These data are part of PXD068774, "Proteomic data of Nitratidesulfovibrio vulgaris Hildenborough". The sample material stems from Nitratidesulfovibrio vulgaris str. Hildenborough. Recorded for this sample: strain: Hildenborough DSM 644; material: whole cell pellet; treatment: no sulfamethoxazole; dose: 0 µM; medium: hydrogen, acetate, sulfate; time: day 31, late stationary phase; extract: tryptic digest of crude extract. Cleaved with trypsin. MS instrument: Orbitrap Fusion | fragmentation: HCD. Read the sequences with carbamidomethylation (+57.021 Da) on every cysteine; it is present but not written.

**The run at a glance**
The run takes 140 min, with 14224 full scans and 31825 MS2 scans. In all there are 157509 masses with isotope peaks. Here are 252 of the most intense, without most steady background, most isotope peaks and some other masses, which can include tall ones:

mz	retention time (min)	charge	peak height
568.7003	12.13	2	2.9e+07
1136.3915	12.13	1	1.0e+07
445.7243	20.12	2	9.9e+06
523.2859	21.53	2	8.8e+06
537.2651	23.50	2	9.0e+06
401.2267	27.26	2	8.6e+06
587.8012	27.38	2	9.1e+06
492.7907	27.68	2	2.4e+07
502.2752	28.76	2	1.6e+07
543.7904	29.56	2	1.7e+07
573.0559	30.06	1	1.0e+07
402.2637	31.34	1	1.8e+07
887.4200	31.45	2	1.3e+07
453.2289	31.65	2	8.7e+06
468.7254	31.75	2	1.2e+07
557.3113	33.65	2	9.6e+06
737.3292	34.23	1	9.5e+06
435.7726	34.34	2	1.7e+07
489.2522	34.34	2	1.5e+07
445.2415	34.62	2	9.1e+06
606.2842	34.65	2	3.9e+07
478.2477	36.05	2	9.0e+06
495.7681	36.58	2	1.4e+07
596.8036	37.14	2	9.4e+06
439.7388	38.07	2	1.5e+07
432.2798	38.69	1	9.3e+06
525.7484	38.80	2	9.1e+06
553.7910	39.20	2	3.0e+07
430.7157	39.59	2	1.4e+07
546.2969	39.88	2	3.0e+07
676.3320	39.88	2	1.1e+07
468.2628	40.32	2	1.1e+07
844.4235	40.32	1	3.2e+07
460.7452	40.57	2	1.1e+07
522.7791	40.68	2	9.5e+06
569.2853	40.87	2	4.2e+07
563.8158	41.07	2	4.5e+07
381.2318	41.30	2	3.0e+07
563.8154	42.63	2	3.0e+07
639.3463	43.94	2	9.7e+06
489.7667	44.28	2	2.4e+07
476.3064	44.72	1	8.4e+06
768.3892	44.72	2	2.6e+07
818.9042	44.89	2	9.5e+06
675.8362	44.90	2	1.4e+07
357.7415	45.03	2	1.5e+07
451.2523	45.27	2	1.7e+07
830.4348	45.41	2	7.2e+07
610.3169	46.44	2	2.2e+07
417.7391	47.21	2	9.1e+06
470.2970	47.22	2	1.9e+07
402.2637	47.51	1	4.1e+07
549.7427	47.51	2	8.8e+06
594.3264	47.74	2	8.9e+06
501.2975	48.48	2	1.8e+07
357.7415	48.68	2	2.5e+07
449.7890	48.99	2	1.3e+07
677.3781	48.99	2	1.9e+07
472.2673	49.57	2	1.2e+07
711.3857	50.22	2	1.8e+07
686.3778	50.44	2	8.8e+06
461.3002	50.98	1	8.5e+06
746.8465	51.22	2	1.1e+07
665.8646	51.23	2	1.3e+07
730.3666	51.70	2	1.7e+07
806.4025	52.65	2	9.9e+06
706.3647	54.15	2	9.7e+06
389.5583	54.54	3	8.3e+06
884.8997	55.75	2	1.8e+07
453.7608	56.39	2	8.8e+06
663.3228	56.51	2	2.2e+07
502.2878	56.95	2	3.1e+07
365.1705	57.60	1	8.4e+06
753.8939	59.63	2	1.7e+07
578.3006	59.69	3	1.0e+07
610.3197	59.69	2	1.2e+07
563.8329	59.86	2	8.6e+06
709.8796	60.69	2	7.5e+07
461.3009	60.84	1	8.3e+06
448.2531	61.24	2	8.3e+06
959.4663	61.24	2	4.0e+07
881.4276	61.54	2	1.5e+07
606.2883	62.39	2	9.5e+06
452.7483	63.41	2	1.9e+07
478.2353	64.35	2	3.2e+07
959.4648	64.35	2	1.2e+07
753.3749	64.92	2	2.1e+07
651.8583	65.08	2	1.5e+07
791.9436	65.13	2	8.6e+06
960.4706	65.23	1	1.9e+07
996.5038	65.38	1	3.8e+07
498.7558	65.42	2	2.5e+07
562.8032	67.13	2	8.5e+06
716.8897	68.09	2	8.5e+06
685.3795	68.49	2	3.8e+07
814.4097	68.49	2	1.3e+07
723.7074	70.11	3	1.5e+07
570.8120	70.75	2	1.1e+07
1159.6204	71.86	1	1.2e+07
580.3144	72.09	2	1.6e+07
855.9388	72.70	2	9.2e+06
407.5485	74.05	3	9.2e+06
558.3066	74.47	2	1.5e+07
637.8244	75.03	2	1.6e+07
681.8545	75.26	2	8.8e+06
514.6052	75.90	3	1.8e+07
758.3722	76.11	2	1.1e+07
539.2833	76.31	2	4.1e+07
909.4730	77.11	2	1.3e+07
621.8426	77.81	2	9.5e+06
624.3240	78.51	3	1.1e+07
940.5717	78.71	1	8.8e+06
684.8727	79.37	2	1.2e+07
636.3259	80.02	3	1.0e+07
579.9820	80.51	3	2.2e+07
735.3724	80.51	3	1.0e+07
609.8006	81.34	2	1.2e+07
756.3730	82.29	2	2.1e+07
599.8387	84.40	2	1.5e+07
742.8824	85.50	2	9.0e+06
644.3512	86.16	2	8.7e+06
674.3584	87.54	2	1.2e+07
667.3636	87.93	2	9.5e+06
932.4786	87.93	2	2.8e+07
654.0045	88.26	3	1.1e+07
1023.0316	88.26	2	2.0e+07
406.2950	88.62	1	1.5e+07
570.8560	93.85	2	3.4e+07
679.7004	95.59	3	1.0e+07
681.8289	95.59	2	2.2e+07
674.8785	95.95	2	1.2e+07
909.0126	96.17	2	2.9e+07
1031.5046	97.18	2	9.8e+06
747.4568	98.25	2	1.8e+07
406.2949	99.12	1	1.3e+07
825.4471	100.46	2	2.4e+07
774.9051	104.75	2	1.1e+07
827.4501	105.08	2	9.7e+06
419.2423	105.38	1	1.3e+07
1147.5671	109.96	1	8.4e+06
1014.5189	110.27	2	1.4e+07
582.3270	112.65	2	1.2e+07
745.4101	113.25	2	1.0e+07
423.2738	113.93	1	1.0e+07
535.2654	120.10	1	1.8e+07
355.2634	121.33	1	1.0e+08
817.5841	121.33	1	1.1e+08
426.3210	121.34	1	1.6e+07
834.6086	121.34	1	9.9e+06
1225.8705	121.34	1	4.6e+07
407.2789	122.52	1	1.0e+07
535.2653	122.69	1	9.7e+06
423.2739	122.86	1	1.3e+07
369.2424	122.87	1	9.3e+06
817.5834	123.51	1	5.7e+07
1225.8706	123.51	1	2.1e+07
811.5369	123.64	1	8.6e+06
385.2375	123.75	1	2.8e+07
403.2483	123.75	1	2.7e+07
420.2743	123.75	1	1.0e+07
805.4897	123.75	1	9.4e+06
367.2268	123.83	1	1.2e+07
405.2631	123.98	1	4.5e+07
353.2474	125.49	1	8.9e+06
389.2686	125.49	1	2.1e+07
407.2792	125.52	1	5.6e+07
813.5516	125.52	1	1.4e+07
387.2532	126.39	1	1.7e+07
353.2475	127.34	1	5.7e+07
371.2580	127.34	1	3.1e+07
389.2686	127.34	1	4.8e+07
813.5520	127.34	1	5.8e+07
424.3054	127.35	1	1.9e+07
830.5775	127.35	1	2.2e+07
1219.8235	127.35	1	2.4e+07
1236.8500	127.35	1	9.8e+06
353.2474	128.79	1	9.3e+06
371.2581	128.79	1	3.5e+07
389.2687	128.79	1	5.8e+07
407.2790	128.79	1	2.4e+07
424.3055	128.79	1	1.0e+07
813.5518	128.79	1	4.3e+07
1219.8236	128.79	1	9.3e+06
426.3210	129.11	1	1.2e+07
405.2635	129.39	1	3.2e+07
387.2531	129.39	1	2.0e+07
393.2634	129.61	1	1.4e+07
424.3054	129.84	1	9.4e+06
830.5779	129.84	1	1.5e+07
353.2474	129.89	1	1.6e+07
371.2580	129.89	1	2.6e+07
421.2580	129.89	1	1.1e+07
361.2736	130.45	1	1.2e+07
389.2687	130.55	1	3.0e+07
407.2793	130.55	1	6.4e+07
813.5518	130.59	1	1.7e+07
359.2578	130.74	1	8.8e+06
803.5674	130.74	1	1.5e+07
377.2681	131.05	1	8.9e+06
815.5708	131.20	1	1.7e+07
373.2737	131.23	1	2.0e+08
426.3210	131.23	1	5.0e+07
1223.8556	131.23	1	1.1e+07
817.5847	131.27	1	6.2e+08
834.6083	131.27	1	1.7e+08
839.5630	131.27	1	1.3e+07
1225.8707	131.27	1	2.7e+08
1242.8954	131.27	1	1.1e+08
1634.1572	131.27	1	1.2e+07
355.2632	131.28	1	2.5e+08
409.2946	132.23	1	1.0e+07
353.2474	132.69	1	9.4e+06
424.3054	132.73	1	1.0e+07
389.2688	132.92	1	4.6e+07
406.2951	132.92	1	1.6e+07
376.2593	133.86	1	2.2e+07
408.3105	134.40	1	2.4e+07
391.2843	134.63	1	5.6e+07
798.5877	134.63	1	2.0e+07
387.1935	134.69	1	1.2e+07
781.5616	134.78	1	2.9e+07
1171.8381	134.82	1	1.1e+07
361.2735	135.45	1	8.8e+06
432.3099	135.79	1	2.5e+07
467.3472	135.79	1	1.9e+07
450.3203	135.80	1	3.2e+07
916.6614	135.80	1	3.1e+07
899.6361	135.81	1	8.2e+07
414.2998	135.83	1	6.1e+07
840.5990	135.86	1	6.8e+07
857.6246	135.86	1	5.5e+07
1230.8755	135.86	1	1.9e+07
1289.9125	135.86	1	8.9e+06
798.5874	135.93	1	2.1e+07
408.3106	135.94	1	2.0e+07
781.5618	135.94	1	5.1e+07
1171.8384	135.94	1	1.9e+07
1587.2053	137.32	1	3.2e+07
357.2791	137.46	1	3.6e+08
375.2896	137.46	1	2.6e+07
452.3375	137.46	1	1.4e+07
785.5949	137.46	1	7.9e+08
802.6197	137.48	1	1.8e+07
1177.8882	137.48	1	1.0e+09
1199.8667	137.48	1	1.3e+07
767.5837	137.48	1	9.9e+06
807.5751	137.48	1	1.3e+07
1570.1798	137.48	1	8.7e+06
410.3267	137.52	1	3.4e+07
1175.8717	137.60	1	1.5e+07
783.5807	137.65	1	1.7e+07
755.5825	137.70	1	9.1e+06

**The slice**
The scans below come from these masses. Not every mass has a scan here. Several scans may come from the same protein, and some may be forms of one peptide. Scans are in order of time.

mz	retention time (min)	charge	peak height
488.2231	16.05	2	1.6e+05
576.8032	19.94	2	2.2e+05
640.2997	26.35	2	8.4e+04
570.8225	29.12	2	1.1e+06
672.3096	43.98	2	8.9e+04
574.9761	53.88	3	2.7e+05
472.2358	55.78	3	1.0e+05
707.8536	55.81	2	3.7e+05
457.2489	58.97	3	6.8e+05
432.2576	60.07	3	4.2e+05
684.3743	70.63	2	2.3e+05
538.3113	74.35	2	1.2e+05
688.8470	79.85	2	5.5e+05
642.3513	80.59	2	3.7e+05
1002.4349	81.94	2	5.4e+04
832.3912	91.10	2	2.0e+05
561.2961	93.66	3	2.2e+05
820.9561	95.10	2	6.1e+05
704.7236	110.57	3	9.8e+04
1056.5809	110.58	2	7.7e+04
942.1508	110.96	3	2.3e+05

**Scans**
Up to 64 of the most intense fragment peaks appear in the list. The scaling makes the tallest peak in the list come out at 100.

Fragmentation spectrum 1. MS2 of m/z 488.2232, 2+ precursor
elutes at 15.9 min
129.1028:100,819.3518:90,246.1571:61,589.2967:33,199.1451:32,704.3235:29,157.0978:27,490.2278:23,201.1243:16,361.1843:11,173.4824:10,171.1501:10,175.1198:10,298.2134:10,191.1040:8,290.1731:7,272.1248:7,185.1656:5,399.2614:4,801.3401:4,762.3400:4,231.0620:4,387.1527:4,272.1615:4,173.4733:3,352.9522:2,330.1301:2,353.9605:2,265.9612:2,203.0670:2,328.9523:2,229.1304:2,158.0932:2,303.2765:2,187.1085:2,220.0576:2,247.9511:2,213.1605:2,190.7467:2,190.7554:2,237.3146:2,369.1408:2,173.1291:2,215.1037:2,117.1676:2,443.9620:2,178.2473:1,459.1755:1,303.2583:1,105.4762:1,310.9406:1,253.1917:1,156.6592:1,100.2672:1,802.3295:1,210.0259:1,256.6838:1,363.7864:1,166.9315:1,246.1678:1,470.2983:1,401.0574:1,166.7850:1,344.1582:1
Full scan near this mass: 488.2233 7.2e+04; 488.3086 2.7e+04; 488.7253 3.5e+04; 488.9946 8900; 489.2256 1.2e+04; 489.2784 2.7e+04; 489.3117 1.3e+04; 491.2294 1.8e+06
Ions assigned:
* 129.1028 = a2+
* 157.0978 = b2+
* 158.0932 = y1-NH3+
* 175.1198 = y1+
* 187.1085 = int. VD-CO
* 203.0670 = int. DD-CO
* 215.1037 = int. VD
* 229.1304 = y2-NH3+
* 231.0620 = int. DD
* 246.1571 = y2+
* 272.1248 = b3+
* 330.1301 = int. VDD
* 344.1582 = y3-NH3+
* 361.1843 = y3+
* 369.1408 = b4-H2O+
* 387.1527 = b4+
* 459.1755 = int. DDVE
* 490.2278 = y4+
* 589.2967 = y5+
* 704.3235 = y6+
* 802.3295 = y7-NH3+
* 819.3518 = y7+
Proposed sequence: GVDDVEDAR (almost certain)
Protein: Anthranilate synthase, component I (DVU_0465, Q72EV3)

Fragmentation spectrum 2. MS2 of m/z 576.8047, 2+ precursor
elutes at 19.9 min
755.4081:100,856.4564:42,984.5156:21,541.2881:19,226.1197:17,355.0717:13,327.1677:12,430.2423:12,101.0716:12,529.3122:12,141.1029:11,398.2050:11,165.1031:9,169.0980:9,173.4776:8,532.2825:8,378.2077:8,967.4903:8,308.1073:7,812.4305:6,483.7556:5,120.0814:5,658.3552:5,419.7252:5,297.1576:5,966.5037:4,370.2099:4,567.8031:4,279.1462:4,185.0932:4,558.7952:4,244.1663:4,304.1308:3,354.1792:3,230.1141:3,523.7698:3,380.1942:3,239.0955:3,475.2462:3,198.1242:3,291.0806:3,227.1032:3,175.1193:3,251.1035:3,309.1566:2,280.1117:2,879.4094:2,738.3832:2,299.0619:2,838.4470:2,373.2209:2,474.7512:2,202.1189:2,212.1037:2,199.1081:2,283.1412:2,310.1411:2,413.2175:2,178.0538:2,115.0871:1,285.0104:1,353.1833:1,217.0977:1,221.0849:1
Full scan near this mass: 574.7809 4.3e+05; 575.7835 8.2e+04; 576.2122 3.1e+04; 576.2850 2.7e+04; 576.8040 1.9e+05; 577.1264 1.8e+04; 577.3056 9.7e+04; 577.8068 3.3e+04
Ions assigned:
* 101.0716 = immonium Q
* 141.1029 = a2+
* 169.0980 = b2+
* 175.1193 = y1+
* 198.1242 = int. PQ-CO
* 199.1081 = int. TP
* 202.1189 = int. QT-CO
* 212.1037 = int. QT-H2O
* 226.1197 = int. PQ
* 227.1032 = int. PE
* 230.1141 = int. QT
* 279.1462 = b3-H2O+
* 297.1576 = b3+
* 309.1566 = int. PQT-H2O
* 327.1677 = int. PQT
* 370.2099 = a4+
* 373.2209 = y3+
* 378.2077 = y7++
* 380.1942 = b4-H2O+
* 398.2050 = b4+
* 413.2175 = y4-NH3+
* 419.7252 = y8-H2O++
* 430.2423 = y4+
* 483.7556 = y9-H2O++
* 529.3122 = y5+
* 532.2825 = y10-H2O++
* 541.2881 = y10++
* 567.8031 = precursor-H2O++
* 658.3552 = y6+
* 738.3832 = y7-NH3+
* 755.4081 = y7+
* 838.4470 = y8-H2O+
* 856.4564 = y8+
* 966.5037 = y9-H2O+
* 967.4903 = y9-NH3+
* 984.5156 = y9+
Proposed sequence: APQTPEVGPTR (almost certain)
Protein: Anthranilate synthase, component I (DVU_0465, Q72EV3)

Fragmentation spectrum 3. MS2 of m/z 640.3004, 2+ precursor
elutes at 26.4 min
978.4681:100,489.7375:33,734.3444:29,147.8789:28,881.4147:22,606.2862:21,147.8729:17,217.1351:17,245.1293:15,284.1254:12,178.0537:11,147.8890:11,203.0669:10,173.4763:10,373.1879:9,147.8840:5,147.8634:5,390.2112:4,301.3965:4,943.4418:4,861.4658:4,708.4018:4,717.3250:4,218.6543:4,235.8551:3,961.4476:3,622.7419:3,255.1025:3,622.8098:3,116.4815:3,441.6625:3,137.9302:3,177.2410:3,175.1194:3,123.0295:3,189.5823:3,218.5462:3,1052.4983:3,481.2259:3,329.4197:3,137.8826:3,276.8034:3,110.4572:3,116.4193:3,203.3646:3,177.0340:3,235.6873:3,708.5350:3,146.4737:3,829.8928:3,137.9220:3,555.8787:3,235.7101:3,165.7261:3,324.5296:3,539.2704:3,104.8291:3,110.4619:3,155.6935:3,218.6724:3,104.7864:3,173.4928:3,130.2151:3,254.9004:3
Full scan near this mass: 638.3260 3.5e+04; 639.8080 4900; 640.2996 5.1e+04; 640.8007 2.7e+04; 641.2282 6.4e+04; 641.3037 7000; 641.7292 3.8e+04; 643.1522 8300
Ions assigned:
* 175.1194 = y1+
* 203.0669 = b2+
* 217.1351 = int. PF-CO
* 245.1293 = int. PF
* 284.1254 = b3-H2O+
* 373.1879 = y3-NH3+
* 390.2112 = y3+
* 481.2259 = y8-NH3++
* 489.7375 = y8++
* 539.2704 = y9++
* 606.2862 = y5+
* 717.3250 = y6-NH3+
* 734.3444 = y6+
* 881.4147 = y7+
* 961.4476 = y8-NH3+
* 978.4681 = y8+
Proposed sequence: DSVPFQSESQR (almost certain)
Protein: PhoH-related protein (DVU_0442, Q72EX6)

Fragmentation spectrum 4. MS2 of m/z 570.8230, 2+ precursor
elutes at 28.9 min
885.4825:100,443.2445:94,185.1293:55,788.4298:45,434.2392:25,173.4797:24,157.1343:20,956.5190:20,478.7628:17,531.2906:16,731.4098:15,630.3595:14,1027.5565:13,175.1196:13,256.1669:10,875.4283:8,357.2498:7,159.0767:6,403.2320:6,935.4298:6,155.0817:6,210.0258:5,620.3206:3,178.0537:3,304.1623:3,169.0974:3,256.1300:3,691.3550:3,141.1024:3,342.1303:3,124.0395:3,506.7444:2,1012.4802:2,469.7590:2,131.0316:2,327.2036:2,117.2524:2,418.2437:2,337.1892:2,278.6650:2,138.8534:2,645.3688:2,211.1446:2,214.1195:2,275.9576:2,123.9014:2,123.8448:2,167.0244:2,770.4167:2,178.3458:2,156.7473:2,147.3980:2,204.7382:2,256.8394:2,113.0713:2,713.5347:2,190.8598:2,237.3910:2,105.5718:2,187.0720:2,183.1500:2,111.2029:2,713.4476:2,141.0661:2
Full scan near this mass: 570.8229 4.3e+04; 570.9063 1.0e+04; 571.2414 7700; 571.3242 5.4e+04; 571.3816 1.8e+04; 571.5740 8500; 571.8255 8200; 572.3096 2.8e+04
Ions assigned:
* 141.0661 = int. GT-H2O
* 141.1024 = int. AP-CO
* 155.0817 = int. PG
* 157.1343 = a2+
* 159.0767 = int. GT
* 169.0974 = int. AP
* 175.1196 = y1+
* 185.1293 = b2+
* 256.1300 = int. PGT
* 256.1669 = b3+
* 304.1623 = y2+
* 327.2036 = int. VQV
* 403.2320 = y3+
* 434.2392 = y8-H2O++
* 443.2445 = y8++
* 469.7590 = y9-H2O++
* 478.7628 = y9++
* 531.2906 = y4+
* 630.3595 = y5+
* 731.4098 = y6+
* 770.4167 = y7-H2O+
* 788.4298 = y7+
* 885.4825 = y8+
* 956.5190 = y9+
* 1027.5565 = y10+
Proposed sequence: IAAPGTVQVER (almost certain)
Protein: Anthranilate synthase, component I (DVU_0465, Q72EV3)

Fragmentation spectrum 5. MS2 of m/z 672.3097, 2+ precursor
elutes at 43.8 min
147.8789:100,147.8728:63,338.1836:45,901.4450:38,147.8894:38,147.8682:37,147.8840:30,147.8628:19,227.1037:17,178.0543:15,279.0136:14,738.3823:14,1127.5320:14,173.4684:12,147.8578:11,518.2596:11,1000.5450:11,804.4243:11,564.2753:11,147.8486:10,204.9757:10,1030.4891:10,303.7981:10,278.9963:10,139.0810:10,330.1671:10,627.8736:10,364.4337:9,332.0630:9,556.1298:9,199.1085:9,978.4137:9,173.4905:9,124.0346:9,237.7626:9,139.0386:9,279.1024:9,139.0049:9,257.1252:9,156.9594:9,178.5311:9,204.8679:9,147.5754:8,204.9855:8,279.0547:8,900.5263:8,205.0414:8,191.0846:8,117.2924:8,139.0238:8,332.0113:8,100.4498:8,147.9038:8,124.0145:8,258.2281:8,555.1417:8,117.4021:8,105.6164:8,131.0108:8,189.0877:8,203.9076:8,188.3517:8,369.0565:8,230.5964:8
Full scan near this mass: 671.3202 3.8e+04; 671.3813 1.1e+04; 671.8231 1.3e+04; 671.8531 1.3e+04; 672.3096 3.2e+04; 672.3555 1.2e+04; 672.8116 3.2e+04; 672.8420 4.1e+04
Ions assigned:
* 189.0877 = a2+
* 338.1836 = y2+
* 564.2753 = y9++
* 738.3823 = y6+
* 901.4450 = y7+
* 1030.4891 = y8+
* 1127.5320 = y9+
Proposed sequence: DTPEYTALDYR (almost certain)
Protein: TPR domain protein (DVU_2896, Q727F9)

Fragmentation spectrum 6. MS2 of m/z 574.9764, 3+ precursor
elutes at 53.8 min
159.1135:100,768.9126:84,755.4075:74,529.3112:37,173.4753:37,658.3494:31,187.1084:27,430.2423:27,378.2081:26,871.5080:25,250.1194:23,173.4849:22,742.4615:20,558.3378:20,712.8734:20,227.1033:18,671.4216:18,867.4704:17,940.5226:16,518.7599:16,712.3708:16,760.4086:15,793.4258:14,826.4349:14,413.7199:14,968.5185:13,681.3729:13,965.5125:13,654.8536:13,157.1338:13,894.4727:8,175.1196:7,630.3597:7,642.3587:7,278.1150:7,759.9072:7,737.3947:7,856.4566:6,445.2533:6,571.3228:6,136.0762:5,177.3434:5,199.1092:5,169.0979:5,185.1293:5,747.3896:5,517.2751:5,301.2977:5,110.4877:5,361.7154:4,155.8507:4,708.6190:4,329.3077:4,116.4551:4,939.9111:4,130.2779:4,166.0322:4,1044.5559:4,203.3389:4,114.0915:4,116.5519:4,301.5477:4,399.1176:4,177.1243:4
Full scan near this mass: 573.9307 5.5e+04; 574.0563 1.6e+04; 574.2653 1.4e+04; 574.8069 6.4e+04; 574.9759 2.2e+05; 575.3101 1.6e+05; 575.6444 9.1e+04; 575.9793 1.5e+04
Against scan 2, the neutral mass is about 570.31 Da heavier. Shared peaks include that scan's y1+, y4+, y5+, y6+, y7+, y7++ and y8+. Moved by the same mass: scan 2's b3+ to 867.4704 (b8+ here), b4+ to 968.5185 (b9+ here).
Ions assigned:
* 159.1135 = a2+
* 169.0979 = b2-H2O+
* 175.1196 = y1+
* 187.1084 = b2+
* 199.1092 = int. TP
* 227.1033 = int. PE
* 378.2081 = y7++
* 430.2423 = y4+
* 529.3112 = y5+
* 571.3228 = b5+
* 642.3587 = b6+
* 654.8536 = y12++
* 658.3494 = y6+
* 712.3708 = y13++
* 712.8734 = y13++ isotope
* 737.3947 = y7-H2O+
* 755.4075 = y7+
* 759.9072 = y14-H2O++
* 768.9126 = y14++
* 856.4566 = y8+
* 867.4704 = b8+
* 940.5226 = a9+
* 968.5185 = b9+
Proposed sequence: SVLDRAPQTPEVGPTR (almost certain)
Protein: Anthranilate synthase, component I (DVU_0465, Q72EV3)

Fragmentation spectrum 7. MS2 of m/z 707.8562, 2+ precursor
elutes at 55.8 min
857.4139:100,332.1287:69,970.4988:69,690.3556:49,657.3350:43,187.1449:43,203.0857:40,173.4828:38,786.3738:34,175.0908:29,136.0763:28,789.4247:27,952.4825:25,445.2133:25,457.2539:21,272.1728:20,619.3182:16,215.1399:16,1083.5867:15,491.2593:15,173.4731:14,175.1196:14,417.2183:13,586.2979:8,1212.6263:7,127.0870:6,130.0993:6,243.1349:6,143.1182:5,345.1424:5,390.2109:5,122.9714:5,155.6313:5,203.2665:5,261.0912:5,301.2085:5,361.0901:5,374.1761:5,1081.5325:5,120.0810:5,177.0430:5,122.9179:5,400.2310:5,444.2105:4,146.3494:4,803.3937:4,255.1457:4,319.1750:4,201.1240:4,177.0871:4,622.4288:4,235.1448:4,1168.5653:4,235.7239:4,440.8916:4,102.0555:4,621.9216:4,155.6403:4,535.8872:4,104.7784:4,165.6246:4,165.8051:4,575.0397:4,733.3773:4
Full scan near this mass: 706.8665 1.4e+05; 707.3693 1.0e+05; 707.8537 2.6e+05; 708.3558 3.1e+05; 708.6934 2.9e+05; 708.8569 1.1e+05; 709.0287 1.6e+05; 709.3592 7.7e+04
Ions assigned:
* 102.0555 = immonium E
* 175.0908 = a2+
* 175.1196 = y1+
* 203.0857 = b2+
* 243.1349 = int. EI
* 255.1457 = y2-NH3+
* 261.0912 = int. ME
* 272.1728 = y2+
* 332.1287 = b3+
* 374.1761 = int. MEI
* 400.2310 = y3+
* 417.2183 = a4+
* 445.2133 = b4+
* 457.2539 = y4+
* 586.2979 = y5+
* 657.3350 = y6+
* 786.3738 = y7+
* 857.4139 = y8+
* 952.4825 = y9-H2O+
* 970.4988 = y9+
* 1083.5867 = y10+
* 1212.6263 = y11+
Proposed sequence: AMEIIAEAEGQPR (almost certain)
Protein: Anthranilate synthase, component I (DVU_0465, Q72EV3)
Probable co-eluting peptide: TITAGDVPVTSEYVAQTAGSR (3+, m/z 708.36): b2+ 215.1399, y3+ 319.1750, y4+ 390.2109, y5+ 491.2593, y6+ 619.3182, y7+ 690.3556, y8+ 789.4247, y10+ 1081.5325, y11+ 1168.5653

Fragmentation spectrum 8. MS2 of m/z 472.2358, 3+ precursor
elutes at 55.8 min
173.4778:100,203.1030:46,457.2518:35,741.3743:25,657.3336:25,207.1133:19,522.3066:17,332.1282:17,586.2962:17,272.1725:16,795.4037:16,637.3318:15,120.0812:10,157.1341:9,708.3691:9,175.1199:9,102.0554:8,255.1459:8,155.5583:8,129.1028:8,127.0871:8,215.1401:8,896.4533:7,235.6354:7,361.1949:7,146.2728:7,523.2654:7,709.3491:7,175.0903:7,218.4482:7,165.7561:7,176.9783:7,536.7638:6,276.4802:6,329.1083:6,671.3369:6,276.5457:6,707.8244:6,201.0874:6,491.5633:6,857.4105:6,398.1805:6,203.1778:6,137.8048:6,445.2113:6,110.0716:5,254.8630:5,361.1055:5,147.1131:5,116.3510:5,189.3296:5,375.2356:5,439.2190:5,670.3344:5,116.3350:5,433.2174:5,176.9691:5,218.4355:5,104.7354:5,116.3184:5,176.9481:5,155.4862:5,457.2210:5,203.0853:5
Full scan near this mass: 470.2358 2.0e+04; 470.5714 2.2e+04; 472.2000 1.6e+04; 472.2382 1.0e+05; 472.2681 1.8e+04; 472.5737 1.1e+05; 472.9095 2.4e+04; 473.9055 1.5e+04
Same neutral mass as scan 7, in a different charge state and at about the same time. Shared peaks include scan 7's b3+, b4+, y1+, y2+, y4+, y5+, y6+ and y8+.
Ions assigned:
* 102.0554 = immonium E
* 175.0903 = a2+
* 175.1199 = y1+
* 203.0853 = b2+
* 255.1459 = y2-NH3+
* 272.1725 = y2+
* 332.1282 = b3+
* 445.2113 = b4+
* 457.2518 = y4+
* 586.2962 = y5+
* 657.3336 = y6+
* 857.4105 = y8+
Proposed sequence: AMEIIAEAEGQPR (highly likely)
Protein: Anthranilate synthase, component I (DVU_0465, Q72EV3)
Probable co-eluting peptide: VPQGHTSADFVTR (3+, m/z 472.24): y3+ 375.2356, y4+ 522.3066, y5+ 637.3318, y6+ 708.3691, y7+ 795.4037, y8+ 896.4533

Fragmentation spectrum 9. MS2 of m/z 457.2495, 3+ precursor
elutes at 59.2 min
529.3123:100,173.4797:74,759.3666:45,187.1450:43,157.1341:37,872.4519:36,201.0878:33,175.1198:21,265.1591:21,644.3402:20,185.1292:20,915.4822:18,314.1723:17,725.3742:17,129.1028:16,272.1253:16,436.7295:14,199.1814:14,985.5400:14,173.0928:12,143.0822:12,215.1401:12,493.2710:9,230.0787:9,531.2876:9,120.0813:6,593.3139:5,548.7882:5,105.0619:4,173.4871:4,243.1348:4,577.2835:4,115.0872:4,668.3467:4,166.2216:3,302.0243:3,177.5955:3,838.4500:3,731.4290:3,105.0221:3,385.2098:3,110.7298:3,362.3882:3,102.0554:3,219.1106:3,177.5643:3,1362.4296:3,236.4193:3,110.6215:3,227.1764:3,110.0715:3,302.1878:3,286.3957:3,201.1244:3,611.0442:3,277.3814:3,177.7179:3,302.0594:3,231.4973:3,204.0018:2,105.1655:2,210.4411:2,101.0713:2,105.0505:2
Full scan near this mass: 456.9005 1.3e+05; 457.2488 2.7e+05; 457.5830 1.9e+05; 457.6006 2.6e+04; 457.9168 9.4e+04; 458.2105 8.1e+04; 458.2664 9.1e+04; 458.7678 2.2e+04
Ions assigned:
* 102.0554 = immonium E
* 115.0872 = int. AA-CO
* 143.0822 = int. AA
* 157.1341 = a2+
* 173.0928 = int. AE-CO
* 175.1198 = y1+
* 185.1292 = b2+
* 199.1814 = int. LL-CO
* 201.0878 = int. AE
* 215.1401 = int. EL-CO
* 227.1764 = int. LL
* 243.1348 = int. EL
* 265.1591 = y4++
* 272.1253 = int. AAE
* 314.1723 = int. AEL
* 385.2098 = b4+
* 436.7295 = y7++
* 493.2710 = y8++
* 529.3123 = y4+
* 548.7882 = y9-H2O++
* 593.3139 = y10++
* 644.3402 = y5+
* 759.3666 = y6+
* 872.4519 = y7+
* 985.5400 = y8+
Proposed sequence: LAAELLDDPKER (almost certain)
Protein: Anthranilate synthase, component I (DVU_0465, Q72EV3)

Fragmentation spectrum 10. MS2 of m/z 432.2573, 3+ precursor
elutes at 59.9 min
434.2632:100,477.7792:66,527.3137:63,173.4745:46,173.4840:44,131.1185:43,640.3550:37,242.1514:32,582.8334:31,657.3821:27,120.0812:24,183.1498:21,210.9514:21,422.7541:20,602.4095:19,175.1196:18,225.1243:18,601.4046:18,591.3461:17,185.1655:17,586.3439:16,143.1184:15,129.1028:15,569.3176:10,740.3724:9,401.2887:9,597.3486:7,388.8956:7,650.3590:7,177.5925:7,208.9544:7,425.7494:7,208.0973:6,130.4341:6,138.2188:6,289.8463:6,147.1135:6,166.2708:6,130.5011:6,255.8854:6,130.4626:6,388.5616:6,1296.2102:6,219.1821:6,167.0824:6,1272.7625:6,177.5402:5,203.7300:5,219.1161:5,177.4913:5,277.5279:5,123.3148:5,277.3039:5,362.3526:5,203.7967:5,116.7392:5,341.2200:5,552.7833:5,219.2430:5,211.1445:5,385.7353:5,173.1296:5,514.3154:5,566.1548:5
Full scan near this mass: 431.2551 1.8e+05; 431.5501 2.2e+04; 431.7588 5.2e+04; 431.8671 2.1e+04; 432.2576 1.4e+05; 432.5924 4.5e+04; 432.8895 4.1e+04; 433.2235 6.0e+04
Ions assigned:
* 175.1196 = y1+
* 183.1498 = int. PI-CO
* 211.1445 = int. PI
* 225.1243 = b2-NH3+
* 242.1514 = b2+
* 341.2200 = b3+
* 385.7353 = y7++
* 425.7494 = y8-NH3++
* 434.2632 = y8++
* 477.7792 = y9++
* 527.3137 = y10++
* 569.3176 = y5-NH3+
* 582.8334 = y11-NH3++
* 586.3439 = y5+
* 591.3461 = y11++
* 640.3550 = y6-NH3+
* 657.3821 = y6+
Proposed sequence: LQVSPIAGTRPR (almost certain)
Protein: Anthranilate synthase, component I (DVU_0465, Q72EV3)

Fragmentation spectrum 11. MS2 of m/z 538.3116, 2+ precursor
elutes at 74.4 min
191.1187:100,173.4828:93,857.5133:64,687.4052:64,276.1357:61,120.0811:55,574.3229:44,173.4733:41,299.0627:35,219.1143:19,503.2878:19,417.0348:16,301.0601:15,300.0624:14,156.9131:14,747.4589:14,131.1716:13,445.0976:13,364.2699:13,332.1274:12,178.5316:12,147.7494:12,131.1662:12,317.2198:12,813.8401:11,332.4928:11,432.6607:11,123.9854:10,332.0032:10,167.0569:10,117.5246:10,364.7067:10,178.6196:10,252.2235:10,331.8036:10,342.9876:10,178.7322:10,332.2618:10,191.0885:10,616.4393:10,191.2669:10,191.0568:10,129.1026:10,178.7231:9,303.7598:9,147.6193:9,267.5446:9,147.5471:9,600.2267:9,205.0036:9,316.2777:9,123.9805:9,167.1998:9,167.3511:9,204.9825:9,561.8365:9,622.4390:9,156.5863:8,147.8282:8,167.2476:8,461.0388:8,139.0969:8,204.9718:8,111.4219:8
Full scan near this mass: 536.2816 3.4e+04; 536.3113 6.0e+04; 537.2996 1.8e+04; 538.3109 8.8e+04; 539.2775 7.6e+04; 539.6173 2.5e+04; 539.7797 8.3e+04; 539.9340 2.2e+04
Ions assigned:
* 120.0811 = immonium F
* 129.1026 = y1-H2O+
* 191.1187 = a2+
* 219.1143 = b2+
* 276.1357 = b3+
* 317.2198 = y3+
* 503.2878 = y5+
* 574.3229 = y6+
* 687.4052 = y7+
* 857.5133 = y9+
Proposed sequence: AFGLLAADAVK (almost certain)
Protein: TPR domain protein (DVU_2896, Q727F9)

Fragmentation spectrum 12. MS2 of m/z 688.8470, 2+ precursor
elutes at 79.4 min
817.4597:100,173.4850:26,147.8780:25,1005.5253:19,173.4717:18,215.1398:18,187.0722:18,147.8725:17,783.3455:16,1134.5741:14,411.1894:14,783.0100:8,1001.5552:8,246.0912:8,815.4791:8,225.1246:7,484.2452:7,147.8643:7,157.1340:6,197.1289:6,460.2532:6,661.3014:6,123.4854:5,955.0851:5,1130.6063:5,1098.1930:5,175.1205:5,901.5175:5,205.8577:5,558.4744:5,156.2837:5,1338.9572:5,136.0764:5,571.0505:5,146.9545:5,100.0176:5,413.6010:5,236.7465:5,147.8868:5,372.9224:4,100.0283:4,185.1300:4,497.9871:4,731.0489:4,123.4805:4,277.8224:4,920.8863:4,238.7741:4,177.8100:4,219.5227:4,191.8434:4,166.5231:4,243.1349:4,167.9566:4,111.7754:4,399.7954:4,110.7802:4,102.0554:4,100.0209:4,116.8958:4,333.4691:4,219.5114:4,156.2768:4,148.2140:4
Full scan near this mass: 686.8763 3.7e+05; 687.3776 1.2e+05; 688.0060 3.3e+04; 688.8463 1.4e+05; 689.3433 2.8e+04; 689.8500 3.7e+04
Ions assigned:
* 102.0554 = a1+
* 175.1205 = y1+
* 215.1398 = a2+
* 225.1246 = b2-H2O+
* 243.1349 = b2+
* 411.1894 = b4-H2O+
* 460.2532 = y4+
* 817.4597 = y7+
* 1005.5253 = y9+
* 1134.5741 = y10+
Proposed sequence: ELEGMPFIEGVR (highly likely)
Protein: Anthranilate synthase, component I (DVU_0465, Q72EV3)

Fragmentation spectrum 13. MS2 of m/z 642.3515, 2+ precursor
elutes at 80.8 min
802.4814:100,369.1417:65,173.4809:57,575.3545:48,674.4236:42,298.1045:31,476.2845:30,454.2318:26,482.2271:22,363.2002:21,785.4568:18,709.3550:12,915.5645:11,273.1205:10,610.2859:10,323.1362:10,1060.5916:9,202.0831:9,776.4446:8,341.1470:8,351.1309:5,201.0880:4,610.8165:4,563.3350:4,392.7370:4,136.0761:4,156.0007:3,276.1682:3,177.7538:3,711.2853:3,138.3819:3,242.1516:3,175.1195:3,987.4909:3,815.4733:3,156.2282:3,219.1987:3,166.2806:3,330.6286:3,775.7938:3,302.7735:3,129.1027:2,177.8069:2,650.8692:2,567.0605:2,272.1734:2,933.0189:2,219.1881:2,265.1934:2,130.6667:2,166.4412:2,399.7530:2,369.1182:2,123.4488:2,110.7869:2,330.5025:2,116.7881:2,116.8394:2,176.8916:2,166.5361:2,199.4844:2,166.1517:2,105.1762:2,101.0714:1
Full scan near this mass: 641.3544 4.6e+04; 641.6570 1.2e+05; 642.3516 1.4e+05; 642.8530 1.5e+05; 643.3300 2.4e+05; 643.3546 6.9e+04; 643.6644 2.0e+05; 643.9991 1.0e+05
Ions assigned:
* 101.0714 = immonium Q
* 175.1195 = y1+
* 201.0880 = int. EA
* 242.1516 = int. IQ
* 276.1682 = y2+
* 298.1045 = b3+
* 341.1470 = a4+
* 351.1309 = b4-H2O+
* 363.2002 = y3+
* 369.1417 = b4+
* 392.7370 = y7-H2O++
* 454.2318 = a5+
* 476.2845 = y4+
* 482.2271 = b5+
* 575.3545 = y5+
* 610.2859 = b6+
* 674.4236 = y6+
* 709.3550 = b7+
* 785.4568 = y7-NH3+
* 802.4814 = y7+
* 915.5645 = y8+
Proposed sequence: [Gln->pyro-Glu]-QGEAIQVVLSTR (almost certain)
Protein: Anthranilate synthase, component I (DVU_0465, Q72EV3)
Probable co-eluting peptide: SNAM[Oxidation]LVACGGAVNVYKPR (3+, m/z 641.66): b2+ 202.0831, y2+ 272.1734, b3+ 273.1205, y4+ 563.3350, y6+ 776.4446, y10+ 1060.5916

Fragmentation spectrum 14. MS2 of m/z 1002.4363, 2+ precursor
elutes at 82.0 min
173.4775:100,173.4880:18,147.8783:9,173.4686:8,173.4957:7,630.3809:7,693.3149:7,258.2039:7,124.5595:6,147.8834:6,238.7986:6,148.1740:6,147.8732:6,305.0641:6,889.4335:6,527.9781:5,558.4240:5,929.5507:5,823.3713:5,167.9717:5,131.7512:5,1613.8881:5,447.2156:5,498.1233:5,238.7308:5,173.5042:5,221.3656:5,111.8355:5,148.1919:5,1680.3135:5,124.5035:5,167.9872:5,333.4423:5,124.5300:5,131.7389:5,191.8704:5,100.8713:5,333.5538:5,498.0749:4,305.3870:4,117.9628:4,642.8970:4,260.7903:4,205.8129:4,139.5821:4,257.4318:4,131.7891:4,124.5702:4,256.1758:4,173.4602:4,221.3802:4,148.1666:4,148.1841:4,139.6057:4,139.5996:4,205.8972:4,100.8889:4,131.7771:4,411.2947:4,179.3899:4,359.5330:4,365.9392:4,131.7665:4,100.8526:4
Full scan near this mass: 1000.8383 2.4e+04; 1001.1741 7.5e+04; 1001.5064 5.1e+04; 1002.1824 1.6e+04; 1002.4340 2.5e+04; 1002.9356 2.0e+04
Ions assigned:
* 693.3149 = y5+
* 889.4335 = y7+
Proposed sequence: YTGFVMDGEDPVPNCFR (about even)
Protein: PhoH-related protein (DVU_0442, Q72EX6), if the peptide is right

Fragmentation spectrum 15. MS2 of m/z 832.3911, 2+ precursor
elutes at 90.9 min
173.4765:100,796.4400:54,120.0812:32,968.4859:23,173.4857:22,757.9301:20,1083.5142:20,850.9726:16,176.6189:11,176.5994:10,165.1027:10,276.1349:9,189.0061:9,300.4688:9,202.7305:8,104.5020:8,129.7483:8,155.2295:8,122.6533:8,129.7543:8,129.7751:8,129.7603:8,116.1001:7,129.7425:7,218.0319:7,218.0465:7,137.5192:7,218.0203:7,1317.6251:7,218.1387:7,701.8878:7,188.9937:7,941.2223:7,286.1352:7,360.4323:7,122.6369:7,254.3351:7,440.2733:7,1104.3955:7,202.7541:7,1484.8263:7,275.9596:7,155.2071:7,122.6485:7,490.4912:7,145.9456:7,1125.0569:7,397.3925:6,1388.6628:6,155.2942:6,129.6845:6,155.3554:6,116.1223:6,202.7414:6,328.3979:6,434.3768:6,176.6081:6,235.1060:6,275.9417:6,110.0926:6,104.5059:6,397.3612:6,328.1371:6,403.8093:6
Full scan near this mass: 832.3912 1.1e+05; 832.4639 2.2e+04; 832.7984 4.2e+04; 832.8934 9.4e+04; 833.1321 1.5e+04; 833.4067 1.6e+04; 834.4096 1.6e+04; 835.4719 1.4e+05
Ions assigned:
* 120.0812 = immonium F
* 276.1349 = b2+
* 796.4400 = y6+
* 968.4859 = y8+
* 1083.5142 = y9+
* 1317.6251 = y11+
* 1388.6628 = y12+
Proposed sequence: FQASFN[Deamidated]GDPFTLYR (more likely than not)
Protein: Anthranilate synthase, component I (DVU_0465, Q72EV3), if the peptide is right

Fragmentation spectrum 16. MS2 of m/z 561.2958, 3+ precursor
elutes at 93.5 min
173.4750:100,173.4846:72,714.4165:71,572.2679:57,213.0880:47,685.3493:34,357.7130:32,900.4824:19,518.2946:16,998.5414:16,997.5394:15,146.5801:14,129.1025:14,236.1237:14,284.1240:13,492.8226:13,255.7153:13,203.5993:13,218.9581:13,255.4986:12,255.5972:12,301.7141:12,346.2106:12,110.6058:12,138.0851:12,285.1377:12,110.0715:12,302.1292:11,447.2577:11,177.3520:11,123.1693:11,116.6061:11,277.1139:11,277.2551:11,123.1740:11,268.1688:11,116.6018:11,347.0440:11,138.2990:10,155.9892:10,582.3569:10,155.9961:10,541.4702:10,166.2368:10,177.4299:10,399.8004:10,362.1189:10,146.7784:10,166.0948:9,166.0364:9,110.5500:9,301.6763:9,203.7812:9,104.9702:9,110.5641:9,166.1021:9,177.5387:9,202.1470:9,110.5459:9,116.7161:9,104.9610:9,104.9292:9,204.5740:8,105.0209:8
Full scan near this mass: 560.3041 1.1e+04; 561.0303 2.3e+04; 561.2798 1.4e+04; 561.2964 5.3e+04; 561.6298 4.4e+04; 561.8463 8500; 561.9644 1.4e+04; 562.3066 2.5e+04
Ions assigned: -
Proposed sequence: unknown

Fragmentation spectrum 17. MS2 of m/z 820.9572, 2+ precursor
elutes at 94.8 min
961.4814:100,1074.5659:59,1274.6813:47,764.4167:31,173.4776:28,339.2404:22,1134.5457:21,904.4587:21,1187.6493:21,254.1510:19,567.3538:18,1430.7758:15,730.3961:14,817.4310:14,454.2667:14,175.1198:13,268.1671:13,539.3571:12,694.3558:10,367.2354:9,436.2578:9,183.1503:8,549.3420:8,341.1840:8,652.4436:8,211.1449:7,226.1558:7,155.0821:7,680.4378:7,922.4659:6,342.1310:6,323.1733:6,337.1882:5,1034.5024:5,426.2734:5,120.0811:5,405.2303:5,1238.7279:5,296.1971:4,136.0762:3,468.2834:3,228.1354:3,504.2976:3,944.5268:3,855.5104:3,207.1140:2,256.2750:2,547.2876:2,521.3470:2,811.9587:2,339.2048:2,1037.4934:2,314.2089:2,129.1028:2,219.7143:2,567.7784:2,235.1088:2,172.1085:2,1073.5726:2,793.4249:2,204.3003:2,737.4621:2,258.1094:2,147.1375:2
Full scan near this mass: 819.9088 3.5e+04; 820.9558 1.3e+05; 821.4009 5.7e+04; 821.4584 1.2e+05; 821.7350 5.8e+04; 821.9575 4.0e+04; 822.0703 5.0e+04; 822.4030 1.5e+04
Ions assigned:
* 155.0821 = int. PG
* 175.1198 = y1+
* 183.1503 = a2+
* 211.1449 = b2+
* 254.1510 = int. PGV
* 268.1671 = b3+
* 296.1971 = int. SLL-H2O
* 314.2089 = int. SLL
* 339.2404 = a4+
* 341.1840 = int. PGVS
* 367.2354 = b4+
* 405.2303 = y3+
* 426.2734 = a5+
* 436.2578 = b5-H2O+
* 454.2667 = b5+
* 504.2976 = y4+
* 539.3571 = a6+
* 549.3420 = b6-H2O+
* 567.3538 = b6+
* 652.4436 = a7+
* 680.4378 = b7+
* 730.3961 = y6+
* 737.4621 = b8+
* 764.4167 = y15++
* 811.9587 = precursor-H2O++
* 817.4310 = y7+
* 904.4587 = y8+
* 961.4814 = y9+
* 1074.5659 = y10+
* 1187.6493 = y11+
* 1274.6813 = y12+
* 1430.7758 = y14+
Proposed sequence: LPGVSLLGSSPEVMVR (almost certain)
Protein: Anthranilate synthase, component I (DVU_0465, Q72EV3)
Probable co-eluting peptide: LENGQVMSIVQEPDEVFTVGDR (3+, m/z 821.40): y5+ 547.2876, y6+ 694.3558, y7+ 793.4249, y8+ 922.4659, y9+ 1037.4934, y10+ 1134.5457

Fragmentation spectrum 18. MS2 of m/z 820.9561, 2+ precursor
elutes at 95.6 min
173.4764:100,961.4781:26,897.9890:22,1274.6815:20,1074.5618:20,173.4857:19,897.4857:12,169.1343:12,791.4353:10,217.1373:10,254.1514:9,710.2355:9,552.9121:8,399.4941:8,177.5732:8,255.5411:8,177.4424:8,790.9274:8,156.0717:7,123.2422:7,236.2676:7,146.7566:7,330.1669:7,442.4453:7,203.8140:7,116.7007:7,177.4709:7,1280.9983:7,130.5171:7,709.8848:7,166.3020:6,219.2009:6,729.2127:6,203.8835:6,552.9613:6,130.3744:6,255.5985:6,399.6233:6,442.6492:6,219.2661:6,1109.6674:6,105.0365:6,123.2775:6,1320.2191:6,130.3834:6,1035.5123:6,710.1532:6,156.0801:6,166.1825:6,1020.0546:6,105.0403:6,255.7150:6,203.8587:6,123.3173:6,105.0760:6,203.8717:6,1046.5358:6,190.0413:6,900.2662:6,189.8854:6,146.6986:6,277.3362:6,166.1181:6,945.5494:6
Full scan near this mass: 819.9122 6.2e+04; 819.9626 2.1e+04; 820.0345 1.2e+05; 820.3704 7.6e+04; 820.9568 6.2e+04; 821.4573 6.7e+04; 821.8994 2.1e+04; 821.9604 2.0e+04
The same precursor as scan 17. Recurring here: that scan's y9+, y10+ and y12+.
Ions assigned:
* 961.4781 = y9+
* 1074.5618 = y10+
* 1274.6815 = y12+
Proposed sequence: LPGVSLLGSSPEVMVR (about even)
Protein: Anthranilate synthase, component I (DVU_0465, Q72EV3), if the peptide is right

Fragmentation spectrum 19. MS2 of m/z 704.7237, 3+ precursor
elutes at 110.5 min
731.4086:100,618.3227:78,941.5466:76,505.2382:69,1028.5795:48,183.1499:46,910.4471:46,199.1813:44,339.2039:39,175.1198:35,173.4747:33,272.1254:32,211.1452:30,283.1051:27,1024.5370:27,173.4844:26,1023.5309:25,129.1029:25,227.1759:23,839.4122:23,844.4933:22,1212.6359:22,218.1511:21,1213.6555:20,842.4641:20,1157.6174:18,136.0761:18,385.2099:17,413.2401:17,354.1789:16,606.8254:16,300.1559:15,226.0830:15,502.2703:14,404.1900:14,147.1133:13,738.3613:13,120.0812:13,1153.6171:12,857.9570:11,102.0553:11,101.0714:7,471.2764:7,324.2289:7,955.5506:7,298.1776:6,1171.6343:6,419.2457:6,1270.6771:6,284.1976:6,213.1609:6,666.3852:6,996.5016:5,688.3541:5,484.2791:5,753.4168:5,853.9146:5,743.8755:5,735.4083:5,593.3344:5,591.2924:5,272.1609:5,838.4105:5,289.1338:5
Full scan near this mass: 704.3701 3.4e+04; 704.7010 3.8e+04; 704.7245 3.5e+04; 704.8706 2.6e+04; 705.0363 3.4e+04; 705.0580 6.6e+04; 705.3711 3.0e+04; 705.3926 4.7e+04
Ions assigned:
* 102.0553 = immonium E
* 175.1198 = y1+
* 183.1499 = int. PI-CO
* 199.1813 = a2+
* 211.1452 = int. PI
* 227.1759 = b2+
* 272.1609 = int. IAS
* 284.1976 = b3+
* 298.1776 = int. SPI
* 300.1559 = int. LGE
* 324.2289 = int. PIL
* 404.1900 = y3+
* 413.2401 = b4+
* 471.2764 = y8++
* 505.2382 = y4+
* 618.3227 = y5+
* 666.3852 = b7-H2O+
* 731.4086 = y6+
* 753.4168 = b8-H2O+
* 842.4641 = b9+
* 844.4933 = y7+
* 941.5466 = y8+
* 955.5506 = b10+
* 1028.5795 = y9+
* 1153.6171 = b12-H2O+
* 1157.6174 = y10+
* 1171.6343 = b12+
Proposed sequence: ILGEIASSALESPILITNDR (almost certain)
Protein: PhoH-related protein (DVU_0442, Q72EX6)

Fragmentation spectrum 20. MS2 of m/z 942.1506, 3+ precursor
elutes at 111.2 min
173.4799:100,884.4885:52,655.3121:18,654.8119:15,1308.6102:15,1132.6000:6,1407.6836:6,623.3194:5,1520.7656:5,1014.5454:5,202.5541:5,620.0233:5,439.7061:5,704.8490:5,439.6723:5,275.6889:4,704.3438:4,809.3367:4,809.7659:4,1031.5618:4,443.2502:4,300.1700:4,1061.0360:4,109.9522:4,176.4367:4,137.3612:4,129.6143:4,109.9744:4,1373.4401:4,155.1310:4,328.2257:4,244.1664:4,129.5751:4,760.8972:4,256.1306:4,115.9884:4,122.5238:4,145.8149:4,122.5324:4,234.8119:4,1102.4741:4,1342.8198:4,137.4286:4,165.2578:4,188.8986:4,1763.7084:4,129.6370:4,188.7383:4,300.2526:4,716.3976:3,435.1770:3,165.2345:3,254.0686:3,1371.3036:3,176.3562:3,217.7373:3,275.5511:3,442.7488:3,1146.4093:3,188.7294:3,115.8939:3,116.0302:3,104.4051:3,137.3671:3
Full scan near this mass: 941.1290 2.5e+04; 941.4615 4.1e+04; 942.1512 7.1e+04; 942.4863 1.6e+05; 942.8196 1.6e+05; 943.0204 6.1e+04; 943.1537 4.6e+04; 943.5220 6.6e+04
Ions assigned:
* 244.1664 = y2+
* 442.7488 = y10++
* 654.8119 = b13++
* 655.3121 = b13++ isotope
* 704.3438 = b14++
* 704.8490 = b14++ isotope
* 716.3976 = y8+
* 760.8972 = b15++
* 884.4885 = y10+
* 1031.5618 = y11+
* 1132.6000 = y12+
* 1308.6102 = b13+
* 1407.6836 = b14+
* 1520.7656 = b15+
Proposed sequence: VTADLAEGHDALDVLTATFPAGTVSGAPK (highly likely)
Protein: Anthranilate synthase, component I (DVU_0465, Q72EV3)

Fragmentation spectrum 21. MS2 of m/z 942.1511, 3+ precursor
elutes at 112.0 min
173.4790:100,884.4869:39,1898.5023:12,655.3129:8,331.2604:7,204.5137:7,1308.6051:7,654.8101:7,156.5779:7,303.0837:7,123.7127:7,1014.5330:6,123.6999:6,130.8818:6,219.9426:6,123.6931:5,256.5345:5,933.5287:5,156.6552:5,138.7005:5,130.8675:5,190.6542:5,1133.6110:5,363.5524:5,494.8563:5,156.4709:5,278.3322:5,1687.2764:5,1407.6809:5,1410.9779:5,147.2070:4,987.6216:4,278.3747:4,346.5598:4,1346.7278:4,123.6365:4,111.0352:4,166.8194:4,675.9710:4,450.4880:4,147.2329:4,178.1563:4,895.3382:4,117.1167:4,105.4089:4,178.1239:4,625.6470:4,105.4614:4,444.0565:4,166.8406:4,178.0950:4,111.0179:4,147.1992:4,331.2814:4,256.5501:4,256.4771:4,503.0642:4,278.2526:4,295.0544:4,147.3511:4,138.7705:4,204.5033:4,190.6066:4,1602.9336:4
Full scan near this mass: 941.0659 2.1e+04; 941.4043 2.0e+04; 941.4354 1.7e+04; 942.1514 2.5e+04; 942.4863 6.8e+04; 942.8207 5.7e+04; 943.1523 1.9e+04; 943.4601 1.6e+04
Same precursor as scan 20. The peaks in common include scan 20's b13+, b13++, b14+ and y10+.
Ions assigned:
* 654.8101 = b13++
* 655.3129 = b13++ isotope
* 884.4869 = y10+
* 1014.5330 = y11-NH3+
* 1308.6051 = b13+
* 1407.6809 = b14+
Proposed sequence: VTADLAEGHDALDVLTATFPAGTVSGAPK (about even)
Protein: Anthranilate synthase, component I (DVU_0465, Q72EV3), if the peptide is right

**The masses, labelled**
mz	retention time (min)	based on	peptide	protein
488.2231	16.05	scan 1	GVDDVEDAR	Anthranilate synthase, component I (Q72EV3)
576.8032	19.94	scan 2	APQTPEVGPTR	Anthranilate synthase, component I (Q72EV3)
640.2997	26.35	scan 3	DSVPFQSESQR	PhoH-related protein (Q72EX6)
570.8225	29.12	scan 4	IAAPGTVQVER	Anthranilate synthase, component I (Q72EV3)
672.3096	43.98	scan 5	DTPEYTALDYR	TPR domain protein (Q727F9)
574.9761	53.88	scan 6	SVLDRAPQTPEVGPTR	Anthranilate synthase, component I (Q72EV3)
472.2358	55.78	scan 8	AMEIIAEAEGQPR	Anthranilate synthase, component I (Q72EV3)
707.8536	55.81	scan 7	AMEIIAEAEGQPR	Anthranilate synthase, component I (Q72EV3)
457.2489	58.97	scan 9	LAAELLDDPKER	Anthranilate synthase, component I (Q72EV3)
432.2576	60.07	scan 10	LQVSPIAGTRPR	Anthranilate synthase, component I (Q72EV3)
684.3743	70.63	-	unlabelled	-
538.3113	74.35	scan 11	AFGLLAADAVK	TPR domain protein (Q727F9)
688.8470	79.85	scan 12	ELEGMPFIEGVR	Anthranilate synthase, component I (Q72EV3)
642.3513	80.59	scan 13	[Gln->pyro-Glu]-QGEAIQVVLSTR	Anthranilate synthase, component I (Q72EV3)
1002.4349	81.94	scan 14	YTGFVMDGEDPVPNCFR (uncertain)	PhoH-related protein (Q72EX6), if the peptide is right
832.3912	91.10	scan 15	FQASFN[Deamidated]GDPFTLYR (uncertain)	Anthranilate synthase, component I (Q72EV3), if the peptide is right
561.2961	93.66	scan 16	unlabelled	-
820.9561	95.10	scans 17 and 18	LPGVSLLGSSPEVMVR	Anthranilate synthase, component I (Q72EV3)
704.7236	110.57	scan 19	ILGEIASSALESPILITNDR	PhoH-related protein (Q72EX6)
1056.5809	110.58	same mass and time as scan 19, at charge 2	ILGEIASSALESPILITNDR	PhoH-related protein (Q72EX6)
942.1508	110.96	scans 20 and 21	VTADLAEGHDALDVLTATFPAGTVSGAPK	Anthranilate synthase, component I (Q72EV3)

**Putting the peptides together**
- Scans 1, 2, 4, 6, 7, 8, 9, 10, 12, 13, 17 and 20: 11 peptides of Anthranilate synthase, component I (DVU_0465, Q72EV3). These scans cover residues 142-153, 238-253, 274-285, 315-330, 336-368, 385-395, 412-440 and 443-455 of its 532 residues. Scans 15, 18 and 21 may belong here too.
- Scans 3 and 19: 2 peptides of PhoH-related protein (DVU_0442, Q72EX6). These scans cover residues 89-108 and 126-136 of its 398 residues. Scan 14 may belong here too.
- Scans 5 and 11: 2 peptides of TPR domain protein (DVU_2896, Q727F9). These scans cover residues 786-796 and 1014-1024 of its 1076 residues.